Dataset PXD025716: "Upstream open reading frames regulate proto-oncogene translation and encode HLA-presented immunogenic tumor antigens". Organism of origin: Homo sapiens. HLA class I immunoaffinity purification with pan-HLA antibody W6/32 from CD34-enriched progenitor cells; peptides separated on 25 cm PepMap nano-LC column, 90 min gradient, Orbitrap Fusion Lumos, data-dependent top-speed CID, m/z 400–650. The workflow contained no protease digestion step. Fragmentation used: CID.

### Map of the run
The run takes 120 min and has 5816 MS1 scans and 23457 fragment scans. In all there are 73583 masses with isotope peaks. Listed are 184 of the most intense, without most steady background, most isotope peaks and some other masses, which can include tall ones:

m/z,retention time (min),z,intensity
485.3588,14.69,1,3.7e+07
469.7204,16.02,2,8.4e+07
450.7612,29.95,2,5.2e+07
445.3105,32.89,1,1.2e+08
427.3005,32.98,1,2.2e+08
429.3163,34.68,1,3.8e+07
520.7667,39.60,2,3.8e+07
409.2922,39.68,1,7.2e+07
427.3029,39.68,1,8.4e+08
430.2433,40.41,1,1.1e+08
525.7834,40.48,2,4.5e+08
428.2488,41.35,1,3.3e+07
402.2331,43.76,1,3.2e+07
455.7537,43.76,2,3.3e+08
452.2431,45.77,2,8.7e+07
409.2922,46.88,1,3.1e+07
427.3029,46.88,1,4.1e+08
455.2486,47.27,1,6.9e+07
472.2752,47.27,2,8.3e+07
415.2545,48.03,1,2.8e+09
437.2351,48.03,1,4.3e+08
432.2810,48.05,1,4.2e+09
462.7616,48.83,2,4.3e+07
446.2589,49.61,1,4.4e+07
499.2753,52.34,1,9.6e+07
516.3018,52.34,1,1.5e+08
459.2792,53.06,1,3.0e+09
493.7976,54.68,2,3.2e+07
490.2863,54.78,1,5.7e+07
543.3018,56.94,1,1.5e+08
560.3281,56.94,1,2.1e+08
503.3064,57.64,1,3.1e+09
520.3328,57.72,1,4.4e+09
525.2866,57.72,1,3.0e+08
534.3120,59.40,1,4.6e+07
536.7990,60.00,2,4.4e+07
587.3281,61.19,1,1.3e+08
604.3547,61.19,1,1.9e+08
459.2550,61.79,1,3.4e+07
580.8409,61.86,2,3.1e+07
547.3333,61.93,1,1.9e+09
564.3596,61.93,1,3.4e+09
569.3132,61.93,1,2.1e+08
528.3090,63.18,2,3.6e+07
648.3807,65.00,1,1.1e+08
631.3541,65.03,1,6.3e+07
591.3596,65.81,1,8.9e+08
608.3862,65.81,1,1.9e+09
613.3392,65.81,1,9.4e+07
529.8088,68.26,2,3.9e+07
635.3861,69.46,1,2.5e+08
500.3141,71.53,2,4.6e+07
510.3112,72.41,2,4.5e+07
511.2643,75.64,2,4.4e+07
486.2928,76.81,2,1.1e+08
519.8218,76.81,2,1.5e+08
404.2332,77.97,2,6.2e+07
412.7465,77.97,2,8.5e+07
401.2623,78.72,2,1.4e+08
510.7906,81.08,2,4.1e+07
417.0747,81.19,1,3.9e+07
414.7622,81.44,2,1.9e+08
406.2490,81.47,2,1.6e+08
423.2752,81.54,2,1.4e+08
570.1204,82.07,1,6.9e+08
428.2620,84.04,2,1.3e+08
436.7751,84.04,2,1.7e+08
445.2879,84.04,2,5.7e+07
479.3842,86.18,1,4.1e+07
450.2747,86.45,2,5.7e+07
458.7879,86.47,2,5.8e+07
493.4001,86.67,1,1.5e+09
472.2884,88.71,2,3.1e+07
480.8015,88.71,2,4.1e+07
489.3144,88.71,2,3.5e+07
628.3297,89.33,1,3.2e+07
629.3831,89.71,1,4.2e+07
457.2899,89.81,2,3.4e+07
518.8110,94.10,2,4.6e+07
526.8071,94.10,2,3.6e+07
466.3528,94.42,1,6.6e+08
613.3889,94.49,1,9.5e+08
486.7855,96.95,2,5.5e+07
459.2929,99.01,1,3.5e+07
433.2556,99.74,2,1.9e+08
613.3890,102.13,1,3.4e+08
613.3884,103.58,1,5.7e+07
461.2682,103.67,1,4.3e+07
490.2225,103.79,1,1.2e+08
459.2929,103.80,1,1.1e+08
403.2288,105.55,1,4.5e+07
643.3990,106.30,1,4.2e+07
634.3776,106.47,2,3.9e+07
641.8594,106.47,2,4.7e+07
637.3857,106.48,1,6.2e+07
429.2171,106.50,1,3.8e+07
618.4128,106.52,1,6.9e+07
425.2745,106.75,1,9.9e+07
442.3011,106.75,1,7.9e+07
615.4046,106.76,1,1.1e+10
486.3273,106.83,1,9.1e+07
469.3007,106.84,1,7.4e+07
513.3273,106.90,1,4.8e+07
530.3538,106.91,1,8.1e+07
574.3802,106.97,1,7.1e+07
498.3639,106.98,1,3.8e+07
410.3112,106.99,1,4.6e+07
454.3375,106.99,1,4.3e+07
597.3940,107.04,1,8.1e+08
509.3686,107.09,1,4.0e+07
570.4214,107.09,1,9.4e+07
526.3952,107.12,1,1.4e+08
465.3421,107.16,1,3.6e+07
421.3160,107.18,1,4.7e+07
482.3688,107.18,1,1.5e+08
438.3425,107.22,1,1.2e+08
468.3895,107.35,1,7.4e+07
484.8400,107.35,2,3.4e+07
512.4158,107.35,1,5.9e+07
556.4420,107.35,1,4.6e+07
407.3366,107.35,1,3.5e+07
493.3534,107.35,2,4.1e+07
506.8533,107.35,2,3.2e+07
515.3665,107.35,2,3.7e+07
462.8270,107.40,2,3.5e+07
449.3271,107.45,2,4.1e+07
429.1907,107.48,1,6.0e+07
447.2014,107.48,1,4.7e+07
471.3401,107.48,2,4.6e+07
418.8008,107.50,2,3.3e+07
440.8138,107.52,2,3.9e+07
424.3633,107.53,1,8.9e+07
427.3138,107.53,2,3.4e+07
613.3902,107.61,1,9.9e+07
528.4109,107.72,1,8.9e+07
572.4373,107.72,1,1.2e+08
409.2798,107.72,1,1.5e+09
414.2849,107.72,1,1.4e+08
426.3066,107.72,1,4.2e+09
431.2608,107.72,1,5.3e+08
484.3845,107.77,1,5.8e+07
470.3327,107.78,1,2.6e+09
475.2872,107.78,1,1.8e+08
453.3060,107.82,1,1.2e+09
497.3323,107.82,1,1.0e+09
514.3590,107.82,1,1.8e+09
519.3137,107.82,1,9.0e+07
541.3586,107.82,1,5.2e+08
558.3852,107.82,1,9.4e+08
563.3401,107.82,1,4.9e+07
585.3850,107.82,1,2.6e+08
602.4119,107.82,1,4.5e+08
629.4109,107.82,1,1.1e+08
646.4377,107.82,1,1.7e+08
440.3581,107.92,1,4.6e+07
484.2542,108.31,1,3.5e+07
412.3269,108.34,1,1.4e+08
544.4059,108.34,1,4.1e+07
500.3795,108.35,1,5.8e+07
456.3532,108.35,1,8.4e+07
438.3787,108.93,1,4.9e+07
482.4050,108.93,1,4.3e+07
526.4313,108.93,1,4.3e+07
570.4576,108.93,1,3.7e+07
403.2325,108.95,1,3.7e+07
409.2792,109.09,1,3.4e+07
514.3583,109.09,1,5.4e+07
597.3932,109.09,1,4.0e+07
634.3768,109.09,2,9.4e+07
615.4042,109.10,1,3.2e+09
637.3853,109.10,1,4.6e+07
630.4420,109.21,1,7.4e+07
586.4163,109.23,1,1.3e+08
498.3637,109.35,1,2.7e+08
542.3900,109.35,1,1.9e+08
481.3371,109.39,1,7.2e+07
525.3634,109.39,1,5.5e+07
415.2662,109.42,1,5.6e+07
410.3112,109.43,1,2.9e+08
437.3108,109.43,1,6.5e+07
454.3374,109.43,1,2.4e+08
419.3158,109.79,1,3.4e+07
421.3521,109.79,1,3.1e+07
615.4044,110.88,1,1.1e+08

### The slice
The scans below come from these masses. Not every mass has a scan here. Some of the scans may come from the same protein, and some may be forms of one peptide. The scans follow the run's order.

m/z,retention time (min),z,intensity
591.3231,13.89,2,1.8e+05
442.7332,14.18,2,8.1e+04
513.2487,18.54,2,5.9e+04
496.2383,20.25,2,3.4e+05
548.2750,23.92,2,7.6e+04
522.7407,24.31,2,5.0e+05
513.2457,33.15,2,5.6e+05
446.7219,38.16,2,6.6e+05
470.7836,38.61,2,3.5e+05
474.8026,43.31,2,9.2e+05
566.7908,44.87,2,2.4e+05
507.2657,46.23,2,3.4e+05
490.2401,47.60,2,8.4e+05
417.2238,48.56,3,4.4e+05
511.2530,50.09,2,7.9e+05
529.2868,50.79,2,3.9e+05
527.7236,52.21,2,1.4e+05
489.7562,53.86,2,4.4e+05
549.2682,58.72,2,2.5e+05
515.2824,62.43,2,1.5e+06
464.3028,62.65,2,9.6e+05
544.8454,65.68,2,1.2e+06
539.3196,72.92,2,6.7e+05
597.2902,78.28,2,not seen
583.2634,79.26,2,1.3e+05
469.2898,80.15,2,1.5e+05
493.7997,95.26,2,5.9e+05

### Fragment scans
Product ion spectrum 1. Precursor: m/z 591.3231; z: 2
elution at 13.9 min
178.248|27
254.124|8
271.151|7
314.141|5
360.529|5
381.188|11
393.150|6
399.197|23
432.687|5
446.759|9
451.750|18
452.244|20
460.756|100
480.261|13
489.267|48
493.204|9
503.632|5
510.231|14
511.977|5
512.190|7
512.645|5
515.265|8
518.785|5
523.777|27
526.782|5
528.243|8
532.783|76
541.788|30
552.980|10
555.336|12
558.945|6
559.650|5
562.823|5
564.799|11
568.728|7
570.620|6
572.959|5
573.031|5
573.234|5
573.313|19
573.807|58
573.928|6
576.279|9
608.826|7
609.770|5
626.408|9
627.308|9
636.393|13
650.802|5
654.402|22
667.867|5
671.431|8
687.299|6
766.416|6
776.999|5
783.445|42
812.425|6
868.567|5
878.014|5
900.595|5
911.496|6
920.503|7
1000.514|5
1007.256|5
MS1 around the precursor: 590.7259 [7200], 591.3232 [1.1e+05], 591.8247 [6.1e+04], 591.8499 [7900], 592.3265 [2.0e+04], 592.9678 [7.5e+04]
Peptide call: NRVGKVEHGSV
Conf.: confident, 99%
Runners-up: none
Matched peaks: 254.124 (b2-NH3) | 271.151 (b2) | 381.188 (y4-H2O) | 399.197 (y4) | 451.750 (b8-H2O 2+) | 452.244 (b8-NH3 2+) | 460.756 (b8 2+) | 480.261 (b9-H2O 2+) | 489.267 (b9 2+) | 510.231 (y5-H2O) | 523.777 (b10-H2O 2+) | 528.243 (y5) | 532.783 (b10 2+) | 555.336 (b5) | 626.408 (a6) | 627.308 (y6) | 636.393 (b6-H2O) | 654.402 (b6) | 766.416 (b7-NH3) | 783.445 (b7) | 812.425 (y8) | 911.496 (y9) | 920.503 (b8)

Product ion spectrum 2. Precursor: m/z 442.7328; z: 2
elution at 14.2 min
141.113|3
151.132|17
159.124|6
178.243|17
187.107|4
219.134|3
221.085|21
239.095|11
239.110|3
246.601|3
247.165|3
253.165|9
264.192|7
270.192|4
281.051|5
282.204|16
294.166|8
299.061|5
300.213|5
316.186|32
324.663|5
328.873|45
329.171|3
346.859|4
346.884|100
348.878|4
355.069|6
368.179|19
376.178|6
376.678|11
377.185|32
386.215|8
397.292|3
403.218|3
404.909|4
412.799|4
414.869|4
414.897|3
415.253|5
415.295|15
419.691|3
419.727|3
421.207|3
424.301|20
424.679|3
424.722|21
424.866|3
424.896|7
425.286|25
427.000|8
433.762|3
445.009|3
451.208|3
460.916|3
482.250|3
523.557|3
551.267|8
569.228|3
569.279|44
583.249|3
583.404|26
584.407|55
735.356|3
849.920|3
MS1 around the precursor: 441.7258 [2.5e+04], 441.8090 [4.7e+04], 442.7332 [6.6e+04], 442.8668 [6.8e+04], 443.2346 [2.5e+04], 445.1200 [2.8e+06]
Peptide call: RHSTSPSL
Conf.: confident, 99%
Runners-up: none
Matched peaks: 219.134 (y2) | 294.166 (b2) | 316.186 (y3) | 324.663 (b6-H2O 2+) | 368.179 (b7-H2O 2+) | 377.185 (b7 2+) | 403.218 (y4) | 482.250 (b4) | 551.267 (b5-H2O) | 569.279 (b5) | 735.356 (b7-H2O)

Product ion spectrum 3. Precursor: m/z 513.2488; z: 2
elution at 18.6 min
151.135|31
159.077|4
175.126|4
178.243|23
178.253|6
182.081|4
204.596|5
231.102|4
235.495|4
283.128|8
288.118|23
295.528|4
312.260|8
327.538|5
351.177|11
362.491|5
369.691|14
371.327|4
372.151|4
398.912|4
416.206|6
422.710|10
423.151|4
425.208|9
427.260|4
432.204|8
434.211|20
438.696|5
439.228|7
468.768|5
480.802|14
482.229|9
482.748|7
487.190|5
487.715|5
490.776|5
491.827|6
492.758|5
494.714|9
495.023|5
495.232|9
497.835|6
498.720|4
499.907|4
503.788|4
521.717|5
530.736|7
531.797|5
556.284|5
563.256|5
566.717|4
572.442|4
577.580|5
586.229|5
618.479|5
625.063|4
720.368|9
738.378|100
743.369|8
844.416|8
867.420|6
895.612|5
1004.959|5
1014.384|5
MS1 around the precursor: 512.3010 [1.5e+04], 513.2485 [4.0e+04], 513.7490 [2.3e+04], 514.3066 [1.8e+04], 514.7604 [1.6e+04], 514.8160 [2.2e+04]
Peptide call: SAEPTTRTY
Conf.: confident, 99%
Runners-up: none
Matched peaks: 159.077 (b2) | 182.081 (y1) | 283.128 (y2) | 288.118 (b3) | 369.691 (y6 2+) | 422.710 (b8 2+) | 425.208 (y7-H2O 2+) | 434.211 (y7 2+) | 439.228 (y3) | 720.368 (y6-H2O) | 738.378 (y6) | 743.369 (b7) | 844.416 (b8) | 867.420 (y7)

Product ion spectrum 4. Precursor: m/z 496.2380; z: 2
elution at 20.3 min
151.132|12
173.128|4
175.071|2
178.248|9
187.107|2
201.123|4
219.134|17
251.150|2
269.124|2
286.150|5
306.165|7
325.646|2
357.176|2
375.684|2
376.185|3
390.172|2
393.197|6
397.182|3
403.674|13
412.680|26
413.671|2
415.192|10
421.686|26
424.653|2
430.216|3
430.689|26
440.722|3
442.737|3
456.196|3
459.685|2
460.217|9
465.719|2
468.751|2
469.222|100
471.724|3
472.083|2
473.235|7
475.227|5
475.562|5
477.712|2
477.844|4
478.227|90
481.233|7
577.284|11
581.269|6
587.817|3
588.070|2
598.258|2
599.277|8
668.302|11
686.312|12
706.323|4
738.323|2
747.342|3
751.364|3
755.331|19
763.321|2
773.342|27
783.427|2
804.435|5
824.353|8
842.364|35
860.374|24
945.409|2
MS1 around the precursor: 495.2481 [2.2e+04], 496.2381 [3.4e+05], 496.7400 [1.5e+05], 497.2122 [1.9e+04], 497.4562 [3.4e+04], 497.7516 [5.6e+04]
Peptide call: EREPSSSSL
Conf.: confident, 99%
Runners-up: none
Matched peaks: 175.071 (internal SS) | 201.123 (y2-H2O) | 219.134 (y2) | 269.124 (b2-NH3) | 286.150 (b2) | 306.165 (y3) | 393.197 (y4) | 397.182 (b3-H2O) | 415.192 (b3) | 421.686 (b8-H2O 2+) | 430.689 (b8 2+) | 577.284 (y6) | 581.269 (b5-H2O) | 599.277 (b5) | 668.302 (b6-H2O) | 686.312 (b6) | 706.323 (y7) | 755.331 (b7-H2O) | 773.342 (b7) | 842.364 (b8-H2O) | 860.374 (b8)

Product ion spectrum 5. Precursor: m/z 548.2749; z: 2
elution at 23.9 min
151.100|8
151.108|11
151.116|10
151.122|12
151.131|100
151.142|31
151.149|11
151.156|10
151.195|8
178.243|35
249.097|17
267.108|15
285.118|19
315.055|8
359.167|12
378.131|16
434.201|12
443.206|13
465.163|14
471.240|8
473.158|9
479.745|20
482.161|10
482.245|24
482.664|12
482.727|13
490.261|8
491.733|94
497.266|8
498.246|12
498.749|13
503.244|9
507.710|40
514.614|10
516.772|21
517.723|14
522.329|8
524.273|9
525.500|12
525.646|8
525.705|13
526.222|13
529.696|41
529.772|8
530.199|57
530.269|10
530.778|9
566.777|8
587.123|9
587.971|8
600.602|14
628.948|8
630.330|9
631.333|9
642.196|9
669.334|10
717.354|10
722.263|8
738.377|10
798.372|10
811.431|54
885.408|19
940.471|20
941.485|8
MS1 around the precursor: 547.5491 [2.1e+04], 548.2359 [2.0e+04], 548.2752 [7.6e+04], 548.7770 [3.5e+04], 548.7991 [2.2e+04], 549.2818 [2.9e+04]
Peptide call: LPSELRDEH
Conf.: confident, 99%
Runners-up: none
Matched peaks: 267.108 (y2-H2O) | 285.118 (y2) | 434.201 (y7-H2O 2+) | 443.206 (y7 2+) | 482.727 (y8-H2O 2+) | 491.733 (y8 2+) | 669.334 (y5) | 798.372 (y6) | 811.431 (b7) | 885.408 (y7) | 940.471 (b8)
Likely interfering peptide: KIMEQSPDM[Oxidation], charge 2, m/z 547.75; its peaks: 378.131 (y3) | 465.163 (y4) | 630.330 (b5) | 717.354 (b6) | 722.263 (y6)

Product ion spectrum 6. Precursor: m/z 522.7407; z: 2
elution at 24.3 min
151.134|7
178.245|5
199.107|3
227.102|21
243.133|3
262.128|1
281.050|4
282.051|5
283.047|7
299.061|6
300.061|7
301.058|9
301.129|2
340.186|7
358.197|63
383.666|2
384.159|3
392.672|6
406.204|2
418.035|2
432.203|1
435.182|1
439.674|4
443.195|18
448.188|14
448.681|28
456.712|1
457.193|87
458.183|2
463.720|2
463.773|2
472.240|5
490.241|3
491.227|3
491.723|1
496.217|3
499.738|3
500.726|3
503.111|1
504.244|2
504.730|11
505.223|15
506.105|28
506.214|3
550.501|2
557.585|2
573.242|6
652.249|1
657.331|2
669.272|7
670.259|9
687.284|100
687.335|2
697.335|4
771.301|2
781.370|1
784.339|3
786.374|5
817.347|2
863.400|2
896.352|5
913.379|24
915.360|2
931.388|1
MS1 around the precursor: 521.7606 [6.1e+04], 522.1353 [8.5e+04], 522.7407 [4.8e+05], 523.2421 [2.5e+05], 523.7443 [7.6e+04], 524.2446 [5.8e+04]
Peptide call: YHGNTNPEL
Conf.: confident, 99%
Runners-up: none
Matched peaks: 199.107 (internal PE-CO) | 227.102 (internal PE) | 243.133 (y2-H2O) | 301.129 (b2) | 340.186 (y3-H2O) | 358.197 (y3) | 383.666 (b7-H2O 2+) | 384.159 (b7-NH3 2+) | 392.672 (b7 2+) | 432.203 (y8-H2O 2+) | 448.188 (b8-H2O 2+) | 448.681 (b8-NH3 2+) | 457.193 (b8 2+) | 472.240 (y4) | 573.242 (b5) | 669.272 (b6-H2O) | 670.259 (b6-NH3) | 687.284 (b6) | 687.335 (y6) | 784.339 (b7) | 863.400 (y8-H2O) | 896.352 (b8-NH3) | 913.379 (b8)

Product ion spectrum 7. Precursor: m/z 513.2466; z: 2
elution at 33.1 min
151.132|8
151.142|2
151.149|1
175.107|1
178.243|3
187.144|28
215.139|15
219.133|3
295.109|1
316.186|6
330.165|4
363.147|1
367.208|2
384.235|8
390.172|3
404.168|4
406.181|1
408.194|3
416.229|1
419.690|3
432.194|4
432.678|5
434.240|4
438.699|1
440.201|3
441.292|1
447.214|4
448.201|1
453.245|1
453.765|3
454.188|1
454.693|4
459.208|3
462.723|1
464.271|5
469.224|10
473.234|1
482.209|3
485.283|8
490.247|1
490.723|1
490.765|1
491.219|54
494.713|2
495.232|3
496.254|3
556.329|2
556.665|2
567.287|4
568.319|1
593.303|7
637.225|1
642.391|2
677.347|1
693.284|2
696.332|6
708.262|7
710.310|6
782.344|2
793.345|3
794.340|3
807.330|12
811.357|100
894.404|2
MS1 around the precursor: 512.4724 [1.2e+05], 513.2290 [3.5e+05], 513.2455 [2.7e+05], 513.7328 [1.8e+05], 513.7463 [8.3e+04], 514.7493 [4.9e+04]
Peptide call: TLDENHPSI
Conf.: confident, 99%
Runners-up: none
Matched peaks: 187.144 (a2) | 215.139 (b2) | 219.133 (y2) | 316.186 (y3) | 330.165 (b3) | 406.181 (y7 2+) | 438.699 (b8-H2O 2+) | 453.245 (y4) | 459.208 (b4) | 462.723 (y8 2+) | 567.287 (y5) | 693.284 (b6-NH3) | 696.332 (y6) | 710.310 (b6) | 793.345 (y7-H2O) | 811.357 (y7)

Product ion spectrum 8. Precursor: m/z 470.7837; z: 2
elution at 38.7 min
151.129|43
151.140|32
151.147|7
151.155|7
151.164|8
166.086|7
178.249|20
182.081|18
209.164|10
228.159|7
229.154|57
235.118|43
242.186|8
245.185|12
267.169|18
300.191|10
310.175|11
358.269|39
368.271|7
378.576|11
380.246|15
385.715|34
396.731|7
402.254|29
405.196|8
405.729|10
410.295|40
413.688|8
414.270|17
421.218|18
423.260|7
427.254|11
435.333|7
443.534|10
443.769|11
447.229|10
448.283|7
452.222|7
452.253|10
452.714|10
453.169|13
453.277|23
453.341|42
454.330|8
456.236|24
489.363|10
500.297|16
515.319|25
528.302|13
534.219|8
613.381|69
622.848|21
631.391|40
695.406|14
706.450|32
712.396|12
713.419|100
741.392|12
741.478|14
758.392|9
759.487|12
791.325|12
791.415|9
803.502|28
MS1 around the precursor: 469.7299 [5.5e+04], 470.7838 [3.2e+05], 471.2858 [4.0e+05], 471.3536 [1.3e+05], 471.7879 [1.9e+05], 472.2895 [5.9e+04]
Peptide call: HPGLILKY
Conf.: confident, 99%
Runners-up: none
Matched peaks: 182.081 (y1) | 235.118 (b2) | 310.175 (y2) | 380.246 (b7 2+) | 402.254 (y7 2+) | 423.260 (y3) | 500.297 (b5-H2O) | 613.381 (b6-H2O) | 631.391 (b6) | 706.450 (y6) | 741.478 (b7-H2O) | 759.487 (b7) | 803.502 (y7)

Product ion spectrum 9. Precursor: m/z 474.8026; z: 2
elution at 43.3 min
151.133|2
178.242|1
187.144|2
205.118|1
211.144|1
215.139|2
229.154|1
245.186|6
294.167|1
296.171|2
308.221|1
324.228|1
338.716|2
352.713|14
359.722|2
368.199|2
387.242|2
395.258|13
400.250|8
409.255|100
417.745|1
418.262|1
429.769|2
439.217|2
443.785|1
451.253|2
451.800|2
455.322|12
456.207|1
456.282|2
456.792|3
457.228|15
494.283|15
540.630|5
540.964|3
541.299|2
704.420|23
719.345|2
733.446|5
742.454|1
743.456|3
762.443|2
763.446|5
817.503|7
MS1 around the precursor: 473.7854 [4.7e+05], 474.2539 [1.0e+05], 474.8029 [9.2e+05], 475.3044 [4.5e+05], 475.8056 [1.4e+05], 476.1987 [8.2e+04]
Peptide call: HRTVPLLL
Conf.: confident, 98%
Runners-up: none
Matched peaks: 211.144 (internal PL) | 245.186 (y2) | 294.167 (b2) | 296.171 (b5 2+) | 324.228 (internal PLL) | 352.713 (b6 2+) | 400.250 (b7-H2O 2+) | 409.255 (b7 2+) | 455.322 (y4) | 494.283 (b4) | 704.420 (b6) | 817.503 (b7)

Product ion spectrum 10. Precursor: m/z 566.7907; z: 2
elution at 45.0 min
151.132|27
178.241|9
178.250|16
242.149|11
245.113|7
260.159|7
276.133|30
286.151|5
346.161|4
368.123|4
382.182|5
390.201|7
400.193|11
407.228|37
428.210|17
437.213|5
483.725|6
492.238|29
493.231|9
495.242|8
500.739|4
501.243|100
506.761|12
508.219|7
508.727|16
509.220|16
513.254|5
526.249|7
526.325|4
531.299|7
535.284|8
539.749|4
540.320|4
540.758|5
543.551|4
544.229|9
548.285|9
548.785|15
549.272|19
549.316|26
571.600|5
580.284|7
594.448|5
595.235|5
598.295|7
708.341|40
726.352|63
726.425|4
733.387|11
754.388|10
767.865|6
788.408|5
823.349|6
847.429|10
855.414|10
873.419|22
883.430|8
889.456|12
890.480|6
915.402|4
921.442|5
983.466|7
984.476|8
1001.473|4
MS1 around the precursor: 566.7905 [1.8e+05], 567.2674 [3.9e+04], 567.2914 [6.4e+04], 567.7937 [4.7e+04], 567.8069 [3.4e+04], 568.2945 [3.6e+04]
Peptide call: ERNPTQFQL
Conf.: confident, 99%
Runners-up: none
Matched peaks: 242.149 (y2-H2O) | 260.159 (y2) | 276.133 (internal QF) | 286.151 (b2) | 382.182 (b3-H2O) | 390.201 (y3-NH3) | 400.193 (b3) | 407.228 (y3) | 428.210 (b7-H2O 2+) | 437.213 (b7 2+) | 492.238 (b8-H2O 2+) | 501.243 (b8 2+) | 535.284 (y4) | 580.284 (b5-H2O) | 598.295 (b5) | 708.341 (b6-H2O) | 726.352 (b6) | 733.387 (y6) | 847.429 (y7) | 855.414 (b7-H2O) | 873.419 (b7) | 983.466 (b8-H2O) | 984.476 (b8-H2O isotope) | 1001.473 (b8)

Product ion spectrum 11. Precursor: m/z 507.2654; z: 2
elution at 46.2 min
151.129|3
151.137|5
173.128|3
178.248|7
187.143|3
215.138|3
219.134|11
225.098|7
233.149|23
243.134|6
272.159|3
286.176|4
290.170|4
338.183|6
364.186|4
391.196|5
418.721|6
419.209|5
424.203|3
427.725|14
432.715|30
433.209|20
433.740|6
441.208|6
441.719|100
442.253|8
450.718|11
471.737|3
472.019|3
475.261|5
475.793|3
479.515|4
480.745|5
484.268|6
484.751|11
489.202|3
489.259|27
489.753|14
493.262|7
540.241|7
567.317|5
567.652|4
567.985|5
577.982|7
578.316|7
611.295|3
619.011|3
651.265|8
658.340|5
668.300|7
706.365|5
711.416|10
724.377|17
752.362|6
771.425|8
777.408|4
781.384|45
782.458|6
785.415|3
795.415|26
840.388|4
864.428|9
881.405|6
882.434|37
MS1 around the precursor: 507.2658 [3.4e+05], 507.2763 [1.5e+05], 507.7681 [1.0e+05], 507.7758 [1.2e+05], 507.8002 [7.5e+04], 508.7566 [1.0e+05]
Peptide call: SHLSDQLTL
Conf.: confident, 99%
Runners-up: none
Matched peaks: 215.138 (y2-H2O) | 225.098 (b2) | 233.149 (y2) | 338.183 (b3) | 391.196 (b7 2+) | 432.715 (b8-H2O 2+) | 433.209 (b8-NH3 2+) | 441.719 (b8 2+) | 540.241 (b5) | 658.340 (y6-H2O) | 668.300 (b6) | 771.425 (y7-H2O) | 781.384 (b7) | 864.428 (b8-H2O) | 882.434 (b8)

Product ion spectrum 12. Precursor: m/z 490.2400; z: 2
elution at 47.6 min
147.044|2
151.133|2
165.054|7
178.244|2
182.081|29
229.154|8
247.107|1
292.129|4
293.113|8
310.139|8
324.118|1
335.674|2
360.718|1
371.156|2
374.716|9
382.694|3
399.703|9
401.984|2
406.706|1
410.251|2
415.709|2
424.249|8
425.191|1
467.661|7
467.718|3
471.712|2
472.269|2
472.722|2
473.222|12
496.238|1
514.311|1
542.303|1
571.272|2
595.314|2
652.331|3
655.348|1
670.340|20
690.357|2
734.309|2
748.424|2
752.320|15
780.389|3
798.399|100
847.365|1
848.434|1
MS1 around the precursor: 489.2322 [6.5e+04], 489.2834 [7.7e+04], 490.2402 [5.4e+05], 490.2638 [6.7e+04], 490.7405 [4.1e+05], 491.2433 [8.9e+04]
Peptide call: LPSADSVQY
Conf.: confident, 99%
Runners-up: none
Matched peaks: 182.081 (y1) | 292.129 (y2-H2O) | 293.113 (y2-NH3) | 310.139 (y2) | 371.156 (internal PSAD) | 496.238 (y4) | 571.272 (b6) | 652.331 (b7-H2O) | 670.340 (b7) | 780.389 (b8-H2O) | 798.399 (b8)

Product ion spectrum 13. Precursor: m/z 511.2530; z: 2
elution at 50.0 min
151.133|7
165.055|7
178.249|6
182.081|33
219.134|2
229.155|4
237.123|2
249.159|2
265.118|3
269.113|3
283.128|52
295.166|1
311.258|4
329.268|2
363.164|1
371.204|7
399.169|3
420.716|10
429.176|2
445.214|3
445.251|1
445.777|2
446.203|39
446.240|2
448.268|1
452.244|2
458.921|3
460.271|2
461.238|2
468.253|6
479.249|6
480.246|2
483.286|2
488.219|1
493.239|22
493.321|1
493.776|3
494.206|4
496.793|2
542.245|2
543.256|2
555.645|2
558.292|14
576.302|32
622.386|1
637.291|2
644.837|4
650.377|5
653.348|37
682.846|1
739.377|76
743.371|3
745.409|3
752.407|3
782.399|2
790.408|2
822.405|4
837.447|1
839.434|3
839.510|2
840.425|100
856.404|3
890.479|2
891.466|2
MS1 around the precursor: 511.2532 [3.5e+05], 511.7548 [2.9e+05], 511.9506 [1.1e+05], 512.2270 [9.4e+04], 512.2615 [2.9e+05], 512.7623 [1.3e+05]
Peptide call: YPGQPPVTY
Conf.: confident, 98%
Runners-up: none
Matched peaks: 182.081 (y1) | 265.118 (y2-H2O) | 283.128 (y2) | 429.176 (b4-NH3) | 446.203 (b4) | 461.238 (y4-H2O) | 479.249 (y4) | 543.256 (b5) | 558.292 (y5-H2O) | 576.302 (y5) | 739.377 (b7) | 743.371 (y7-H2O) | 840.425 (b8)

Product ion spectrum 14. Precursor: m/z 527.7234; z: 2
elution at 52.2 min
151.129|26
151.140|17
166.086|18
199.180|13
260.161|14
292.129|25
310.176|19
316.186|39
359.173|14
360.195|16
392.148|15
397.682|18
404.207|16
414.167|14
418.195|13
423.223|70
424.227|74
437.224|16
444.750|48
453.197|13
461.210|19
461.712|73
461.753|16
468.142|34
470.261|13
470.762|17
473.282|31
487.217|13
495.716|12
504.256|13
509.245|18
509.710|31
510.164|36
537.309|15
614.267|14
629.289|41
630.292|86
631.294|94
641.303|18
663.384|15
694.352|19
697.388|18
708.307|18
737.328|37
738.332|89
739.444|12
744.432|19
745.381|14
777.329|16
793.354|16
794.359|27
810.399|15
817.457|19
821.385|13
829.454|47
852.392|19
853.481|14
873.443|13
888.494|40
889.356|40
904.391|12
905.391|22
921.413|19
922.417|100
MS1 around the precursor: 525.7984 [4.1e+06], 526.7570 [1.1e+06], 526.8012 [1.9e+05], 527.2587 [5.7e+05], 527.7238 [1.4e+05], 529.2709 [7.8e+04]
Peptide call: M[Oxidation]PLEEGDTF
Conf.: probable, 85%
Runners-up: none
Matched peaks: 166.086 (y1) | 423.223 (b4-CH4SO) | 487.217 (b4) | 889.356 (b8)
Likely interfering peptide: LLDQIRQGI, charge 2, m/z 528.31; its peaks: 470.261 (b4) | 473.282 (y4) | 739.444 (b6) | 829.454 (y7)

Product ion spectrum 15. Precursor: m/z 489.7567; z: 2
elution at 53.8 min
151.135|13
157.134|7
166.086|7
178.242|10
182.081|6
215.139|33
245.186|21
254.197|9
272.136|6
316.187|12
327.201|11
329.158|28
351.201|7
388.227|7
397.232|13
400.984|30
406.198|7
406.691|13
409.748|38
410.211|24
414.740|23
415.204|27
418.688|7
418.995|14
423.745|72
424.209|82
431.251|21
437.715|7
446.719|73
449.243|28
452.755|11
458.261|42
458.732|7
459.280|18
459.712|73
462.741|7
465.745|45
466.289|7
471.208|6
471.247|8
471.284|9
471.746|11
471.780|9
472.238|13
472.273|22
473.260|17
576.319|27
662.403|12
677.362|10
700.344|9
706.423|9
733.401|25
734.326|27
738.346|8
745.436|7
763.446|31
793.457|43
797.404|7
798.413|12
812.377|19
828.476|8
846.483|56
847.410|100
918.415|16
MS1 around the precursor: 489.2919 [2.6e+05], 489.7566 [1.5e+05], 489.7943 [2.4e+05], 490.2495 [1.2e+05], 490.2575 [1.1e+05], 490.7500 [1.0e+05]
Peptide call: FHQSSFLL
Conf.: possible, 60%
Runners-up: none
Matched peaks: 245.186 (y2) | 415.204 (b7-H2O 2+) | 424.209 (b7 2+) | 677.362 (y6-NH3) | 734.326 (b6) | 847.410 (b7)
Likely interfering peptide: ALSPHNILL, charge 2, m/z 489.29; its peaks: 706.423 (y6) | 733.401 (b7) | 793.457 (y7) | 846.483 (b8)

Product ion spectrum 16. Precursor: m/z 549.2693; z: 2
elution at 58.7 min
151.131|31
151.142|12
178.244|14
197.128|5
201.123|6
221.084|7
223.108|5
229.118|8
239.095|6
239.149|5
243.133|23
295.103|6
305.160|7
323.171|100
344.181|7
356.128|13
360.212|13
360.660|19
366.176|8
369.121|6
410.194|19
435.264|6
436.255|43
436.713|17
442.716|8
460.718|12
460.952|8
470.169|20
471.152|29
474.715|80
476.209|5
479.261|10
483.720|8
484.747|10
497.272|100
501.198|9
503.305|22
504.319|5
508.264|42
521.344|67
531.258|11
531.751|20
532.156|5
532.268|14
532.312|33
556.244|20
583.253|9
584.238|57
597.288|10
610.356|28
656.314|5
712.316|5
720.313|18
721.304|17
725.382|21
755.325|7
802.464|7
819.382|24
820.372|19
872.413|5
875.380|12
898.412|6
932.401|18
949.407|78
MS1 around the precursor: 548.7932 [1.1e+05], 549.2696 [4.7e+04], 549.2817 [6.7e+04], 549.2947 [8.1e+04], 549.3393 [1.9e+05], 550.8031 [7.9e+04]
Peptide call: QPM[Oxidation]DIHVEL
Conf.: confident, 99%
Runners-up: none
Matched peaks: 201.123 (internal DI-CO) | 229.118 (internal DI) | 243.133 (y2-H2O) | 356.128 (b3-NH3) | 360.212 (y3) | 360.660 (b6-H2O 2+) | 366.176 (internal DIH) | 410.194 (b7-H2O 2+) | 436.713 (y7 2+) | 470.169 (b4-H2O) | 471.152 (b4-NH3) | 474.715 (b8-H2O 2+) | 479.261 (y4-H2O) | 483.720 (b8 2+) | 497.272 (y4) | 583.253 (b5-H2O) | 584.238 (b5-NH3) | 610.356 (y5) | 720.313 (b6-H2O) | 725.382 (y6) | 819.382 (b7-H2O) | 820.372 (b7-NH3) | 872.413 (y7) | 949.407 (b8-NH3)

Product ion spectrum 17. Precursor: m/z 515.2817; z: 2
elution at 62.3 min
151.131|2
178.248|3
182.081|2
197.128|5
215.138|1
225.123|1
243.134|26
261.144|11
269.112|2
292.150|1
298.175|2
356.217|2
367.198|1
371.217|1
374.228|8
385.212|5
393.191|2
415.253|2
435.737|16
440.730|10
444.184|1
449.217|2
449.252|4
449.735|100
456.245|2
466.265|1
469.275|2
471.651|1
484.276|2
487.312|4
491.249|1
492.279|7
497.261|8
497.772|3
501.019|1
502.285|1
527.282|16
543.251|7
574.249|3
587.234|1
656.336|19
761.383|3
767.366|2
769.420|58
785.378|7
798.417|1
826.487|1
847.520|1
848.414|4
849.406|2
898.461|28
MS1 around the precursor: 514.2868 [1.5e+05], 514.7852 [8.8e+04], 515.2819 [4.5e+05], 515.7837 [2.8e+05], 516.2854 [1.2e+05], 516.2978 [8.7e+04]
Peptide call: GRDDVLLEL
Conf.: confident, 99%
Runners-up: none
Matched peaks: 243.134 (y2-H2O) | 261.144 (y2) | 356.217 (y3-H2O) | 374.228 (y3) | 385.212 (b7 2+) | 440.730 (b8-H2O 2+) | 444.184 (b4) | 449.735 (b8 2+) | 487.312 (y4) | 543.251 (b5) | 656.336 (b6) | 769.420 (b7) | 798.417 (y7-H2O) | 898.461 (b8)

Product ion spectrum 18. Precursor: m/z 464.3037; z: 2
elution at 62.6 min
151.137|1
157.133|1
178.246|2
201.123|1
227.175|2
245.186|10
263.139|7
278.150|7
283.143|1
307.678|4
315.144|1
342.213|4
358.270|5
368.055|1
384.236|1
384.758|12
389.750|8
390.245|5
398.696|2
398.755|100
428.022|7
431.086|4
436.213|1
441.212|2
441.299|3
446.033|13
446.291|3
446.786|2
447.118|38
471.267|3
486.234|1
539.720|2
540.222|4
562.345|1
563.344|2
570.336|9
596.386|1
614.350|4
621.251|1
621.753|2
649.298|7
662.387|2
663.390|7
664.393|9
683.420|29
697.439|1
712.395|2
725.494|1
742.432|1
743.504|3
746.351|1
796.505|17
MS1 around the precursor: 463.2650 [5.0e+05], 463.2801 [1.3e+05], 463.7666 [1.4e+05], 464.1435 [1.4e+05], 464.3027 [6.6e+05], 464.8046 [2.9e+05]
Peptide call: NRSIVLLL
Conf.: probable, 95%
Runners-up: none
Matched peaks: 201.123 (internal SI) | 227.175 (y2-H2O) | 245.186 (y2) | 342.213 (b6 2+) | 358.270 (y3) | 389.750 (b7-H2O 2+) | 390.245 (b7-NH3 2+) | 398.755 (b7 2+) | 471.267 (b4) | 570.336 (b5) | 683.420 (b6) | 796.505 (b7)

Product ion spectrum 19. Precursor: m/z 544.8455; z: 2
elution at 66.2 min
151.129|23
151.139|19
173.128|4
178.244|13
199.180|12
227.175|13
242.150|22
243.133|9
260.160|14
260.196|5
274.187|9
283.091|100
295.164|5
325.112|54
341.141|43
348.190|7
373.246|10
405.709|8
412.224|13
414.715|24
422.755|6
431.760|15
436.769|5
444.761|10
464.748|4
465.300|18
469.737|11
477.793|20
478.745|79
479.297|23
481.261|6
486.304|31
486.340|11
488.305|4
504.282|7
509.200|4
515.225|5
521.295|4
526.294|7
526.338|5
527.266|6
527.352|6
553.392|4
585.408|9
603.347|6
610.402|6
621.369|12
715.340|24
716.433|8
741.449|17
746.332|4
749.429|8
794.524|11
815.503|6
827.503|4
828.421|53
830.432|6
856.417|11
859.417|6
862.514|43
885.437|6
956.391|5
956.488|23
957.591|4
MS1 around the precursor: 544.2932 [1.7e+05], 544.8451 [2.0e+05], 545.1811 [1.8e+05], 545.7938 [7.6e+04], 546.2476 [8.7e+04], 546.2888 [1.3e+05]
Peptide call: ILNYVLVRV
Conf.: confident, 99%
Runners-up: none
Matched peaks: 199.180 (a2) | 227.175 (b2) | 274.187 (y2) | 431.760 (y7 2+) | 477.793 (b8-NH3 2+) | 486.304 (b8 2+) | 486.340 (y4) | 488.305 (y8 2+) | 504.282 (b4) | 585.408 (y5) | 603.347 (b5) | 716.433 (b6) | 815.503 (b7) | 862.514 (y7)
Likely interfering peptide: YHVDSLLQL, charge 2, m/z 544.29; its peaks: 260.160 (y2) | 373.246 (y3) | 515.225 (b4) | 715.340 (b6) | 828.421 (b7) | 956.488 (b8)

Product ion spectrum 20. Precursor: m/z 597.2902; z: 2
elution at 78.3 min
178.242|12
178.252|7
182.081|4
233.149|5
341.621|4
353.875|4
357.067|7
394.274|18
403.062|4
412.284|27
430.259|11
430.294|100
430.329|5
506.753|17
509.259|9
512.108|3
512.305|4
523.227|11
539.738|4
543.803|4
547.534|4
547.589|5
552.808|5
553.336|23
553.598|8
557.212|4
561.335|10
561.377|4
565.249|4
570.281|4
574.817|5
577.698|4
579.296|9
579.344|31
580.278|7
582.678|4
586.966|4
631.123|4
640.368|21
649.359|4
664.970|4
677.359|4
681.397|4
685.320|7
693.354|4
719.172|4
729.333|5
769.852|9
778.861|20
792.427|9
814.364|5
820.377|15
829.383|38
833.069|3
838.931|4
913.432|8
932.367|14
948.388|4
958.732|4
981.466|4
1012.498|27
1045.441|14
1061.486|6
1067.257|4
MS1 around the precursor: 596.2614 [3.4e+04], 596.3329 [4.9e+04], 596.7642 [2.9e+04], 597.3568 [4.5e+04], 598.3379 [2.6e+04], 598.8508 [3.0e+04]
Peptide call: FPPDDIEVVY
Conf.: probable, 90%
Runners-up: none
Matched peaks: 182.081 (y1) | 509.259 (y4) | 685.320 (b6) | 814.364 (b7) | 913.432 (b8) | 1012.498 (b9)
Likely interfering peptide: GLLVEQPPLAGV, charge 2, m/z 596.85; its peaks: 512.305 (b5) | 553.336 (y6) | 640.368 (b6) | 681.397 (y7)

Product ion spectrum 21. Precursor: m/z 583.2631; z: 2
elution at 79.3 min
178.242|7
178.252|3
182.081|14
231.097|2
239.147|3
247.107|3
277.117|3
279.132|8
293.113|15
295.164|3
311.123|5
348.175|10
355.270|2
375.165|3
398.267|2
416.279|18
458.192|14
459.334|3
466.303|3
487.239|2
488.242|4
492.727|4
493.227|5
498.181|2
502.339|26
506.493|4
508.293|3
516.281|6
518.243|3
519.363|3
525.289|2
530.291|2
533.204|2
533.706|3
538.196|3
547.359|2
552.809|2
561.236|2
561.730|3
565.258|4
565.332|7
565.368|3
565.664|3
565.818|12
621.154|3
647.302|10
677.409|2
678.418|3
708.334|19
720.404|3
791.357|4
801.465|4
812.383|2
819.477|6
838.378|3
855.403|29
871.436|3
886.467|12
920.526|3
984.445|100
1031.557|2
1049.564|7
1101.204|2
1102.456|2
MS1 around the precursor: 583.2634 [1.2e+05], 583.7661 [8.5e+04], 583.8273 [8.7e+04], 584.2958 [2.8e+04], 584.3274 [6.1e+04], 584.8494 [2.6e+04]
Peptide call: NPYYGLFEY
Conf.: confident, 99%
Runners-up: none
Matched peaks: 182.081 (y1) | 277.117 (internal FE) | 293.113 (y2-H2O) | 311.123 (y2) | 375.165 (b3) | 458.192 (y3) | 708.334 (b6) | 791.357 (y6) | 838.378 (b7-NH3) | 855.403 (b7) | 984.445 (b8)

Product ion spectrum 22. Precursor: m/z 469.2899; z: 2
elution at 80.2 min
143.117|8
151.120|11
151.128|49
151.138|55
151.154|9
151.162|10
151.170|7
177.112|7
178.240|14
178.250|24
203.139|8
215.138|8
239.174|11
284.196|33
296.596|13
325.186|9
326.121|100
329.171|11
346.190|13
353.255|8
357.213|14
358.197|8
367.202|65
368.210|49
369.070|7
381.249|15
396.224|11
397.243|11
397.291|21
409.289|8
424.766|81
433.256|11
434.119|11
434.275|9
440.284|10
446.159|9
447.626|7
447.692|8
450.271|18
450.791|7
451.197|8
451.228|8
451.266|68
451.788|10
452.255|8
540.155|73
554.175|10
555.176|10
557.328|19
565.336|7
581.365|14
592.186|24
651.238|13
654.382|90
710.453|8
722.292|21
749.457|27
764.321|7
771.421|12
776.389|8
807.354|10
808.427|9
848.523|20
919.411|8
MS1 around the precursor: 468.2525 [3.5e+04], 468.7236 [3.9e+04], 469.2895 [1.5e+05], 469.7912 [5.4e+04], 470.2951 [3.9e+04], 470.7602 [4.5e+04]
Peptide call: GLLPSPLAVA
Conf.: probable, 90%
Runners-up: none
Matched peaks: 143.117 (a2) | 284.196 (b3) | 353.255 (a4) | 381.249 (b4) | 450.271 (b5-H2O) | 557.328 (y6) | 565.336 (b6) | 654.382 (y7) | 749.457 (b8) | 848.523 (b9)

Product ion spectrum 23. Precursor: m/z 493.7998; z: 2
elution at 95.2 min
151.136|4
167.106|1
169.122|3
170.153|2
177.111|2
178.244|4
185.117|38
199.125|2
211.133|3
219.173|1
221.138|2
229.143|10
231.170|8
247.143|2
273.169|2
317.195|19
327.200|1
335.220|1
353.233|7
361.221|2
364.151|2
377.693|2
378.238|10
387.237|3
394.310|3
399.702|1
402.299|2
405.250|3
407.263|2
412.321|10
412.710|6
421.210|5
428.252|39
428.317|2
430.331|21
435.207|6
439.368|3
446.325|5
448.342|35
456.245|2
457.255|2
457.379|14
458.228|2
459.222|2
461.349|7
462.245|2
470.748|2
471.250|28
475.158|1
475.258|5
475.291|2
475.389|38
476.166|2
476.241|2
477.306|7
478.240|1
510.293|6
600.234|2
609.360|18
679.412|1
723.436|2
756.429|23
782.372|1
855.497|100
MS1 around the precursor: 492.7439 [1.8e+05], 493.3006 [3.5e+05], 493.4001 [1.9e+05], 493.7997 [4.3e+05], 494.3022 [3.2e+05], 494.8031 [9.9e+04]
Peptide call: IPADIVFVL
Conf.: confident, 99%
Runners-up: none
Matched peaks: 231.170 (y2) | 378.238 (y3) | 475.258 (internal DIVF) | 477.306 (y4) | 510.293 (b5) | 609.360 (b6) | 756.429 (b7) | 855.497 (b8)

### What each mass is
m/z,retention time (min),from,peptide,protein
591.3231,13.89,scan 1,NRVGKVEHGSV,TLN1
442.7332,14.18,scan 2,RHSTSPSL,RFC1
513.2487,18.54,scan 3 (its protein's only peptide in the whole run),SAEPTTRTY,PRKG2 (rests on one peptide)
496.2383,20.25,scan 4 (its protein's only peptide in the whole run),EREPSSSSL,RALGAPA1 (rests on one peptide)
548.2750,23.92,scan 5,LPSELRDEH,TLN1
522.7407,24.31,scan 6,YHGNTNPEL,NUP205
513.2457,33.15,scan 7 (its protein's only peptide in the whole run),TLDENHPSI,SPATA7 (rests on one peptide)
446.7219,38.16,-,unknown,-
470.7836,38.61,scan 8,HPGLILKY,CABIN1
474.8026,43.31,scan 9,HRTVPLLL,VPS13C
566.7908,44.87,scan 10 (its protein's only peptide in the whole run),ERNPTQFQL,PHF12 (rests on one peptide)
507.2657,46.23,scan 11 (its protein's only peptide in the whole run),SHLSDQLTL,EMC10 (rests on one peptide)
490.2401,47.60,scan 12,LPSADSVQY,NUP205
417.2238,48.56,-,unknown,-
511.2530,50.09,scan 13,YPGQPPVTY,ANXA11
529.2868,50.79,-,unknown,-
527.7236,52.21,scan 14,M[Oxidation]PLEEGDTF,SF3B3
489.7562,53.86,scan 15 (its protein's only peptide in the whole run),FHQSSFLL (uncertain),"SGO2, if the peptide is right (rests on one peptide)"
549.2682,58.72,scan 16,QPM[Oxidation]DIHVEL,VPS13C
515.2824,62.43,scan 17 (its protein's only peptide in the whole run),GRDDVLLEL,MYD88 (rests on one peptide)
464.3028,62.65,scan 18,NRSIVLLL,CABIN1
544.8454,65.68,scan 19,ILNYVLVRV,REC8
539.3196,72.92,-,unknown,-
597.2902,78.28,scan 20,FPPDDIEVVY,DOCK7
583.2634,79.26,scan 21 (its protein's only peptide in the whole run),NPYYGLFEY,HECW1 (or a close relative) (rests on one peptide)
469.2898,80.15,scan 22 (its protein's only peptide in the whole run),GLLPSPLAVA,ZNF385A (rests on one peptide)
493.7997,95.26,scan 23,IPADIVFVL,DNAJB1 (or a close relative)

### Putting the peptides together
- Scans 1 and 5: 2 peptides of Talin-1 (TLN1, Q9Y490). These scans cover residues 437-447 and 2533-2541 of its 2541 residues.
- Scans 6 and 12: 2 peptides of Nuclear pore complex protein Nup205 (NUP205, Q92621). These scans cover residues 573-581 and 904-912 of its 2012 residues.
- Scans 8 and 18: 2 peptides of Calcineurin-binding protein cabin-1 (CABIN1, Q9Y6J0). These scans cover residues 83-90 and 1603-1610 of its 2220 residues.
- Scans 9 and 16: 2 peptides of Intermembrane lipid transfer protein VPS13C (VPS13C, Q709C8). These scans cover residues 782-790 and 2293-2300 of its 3753 residues.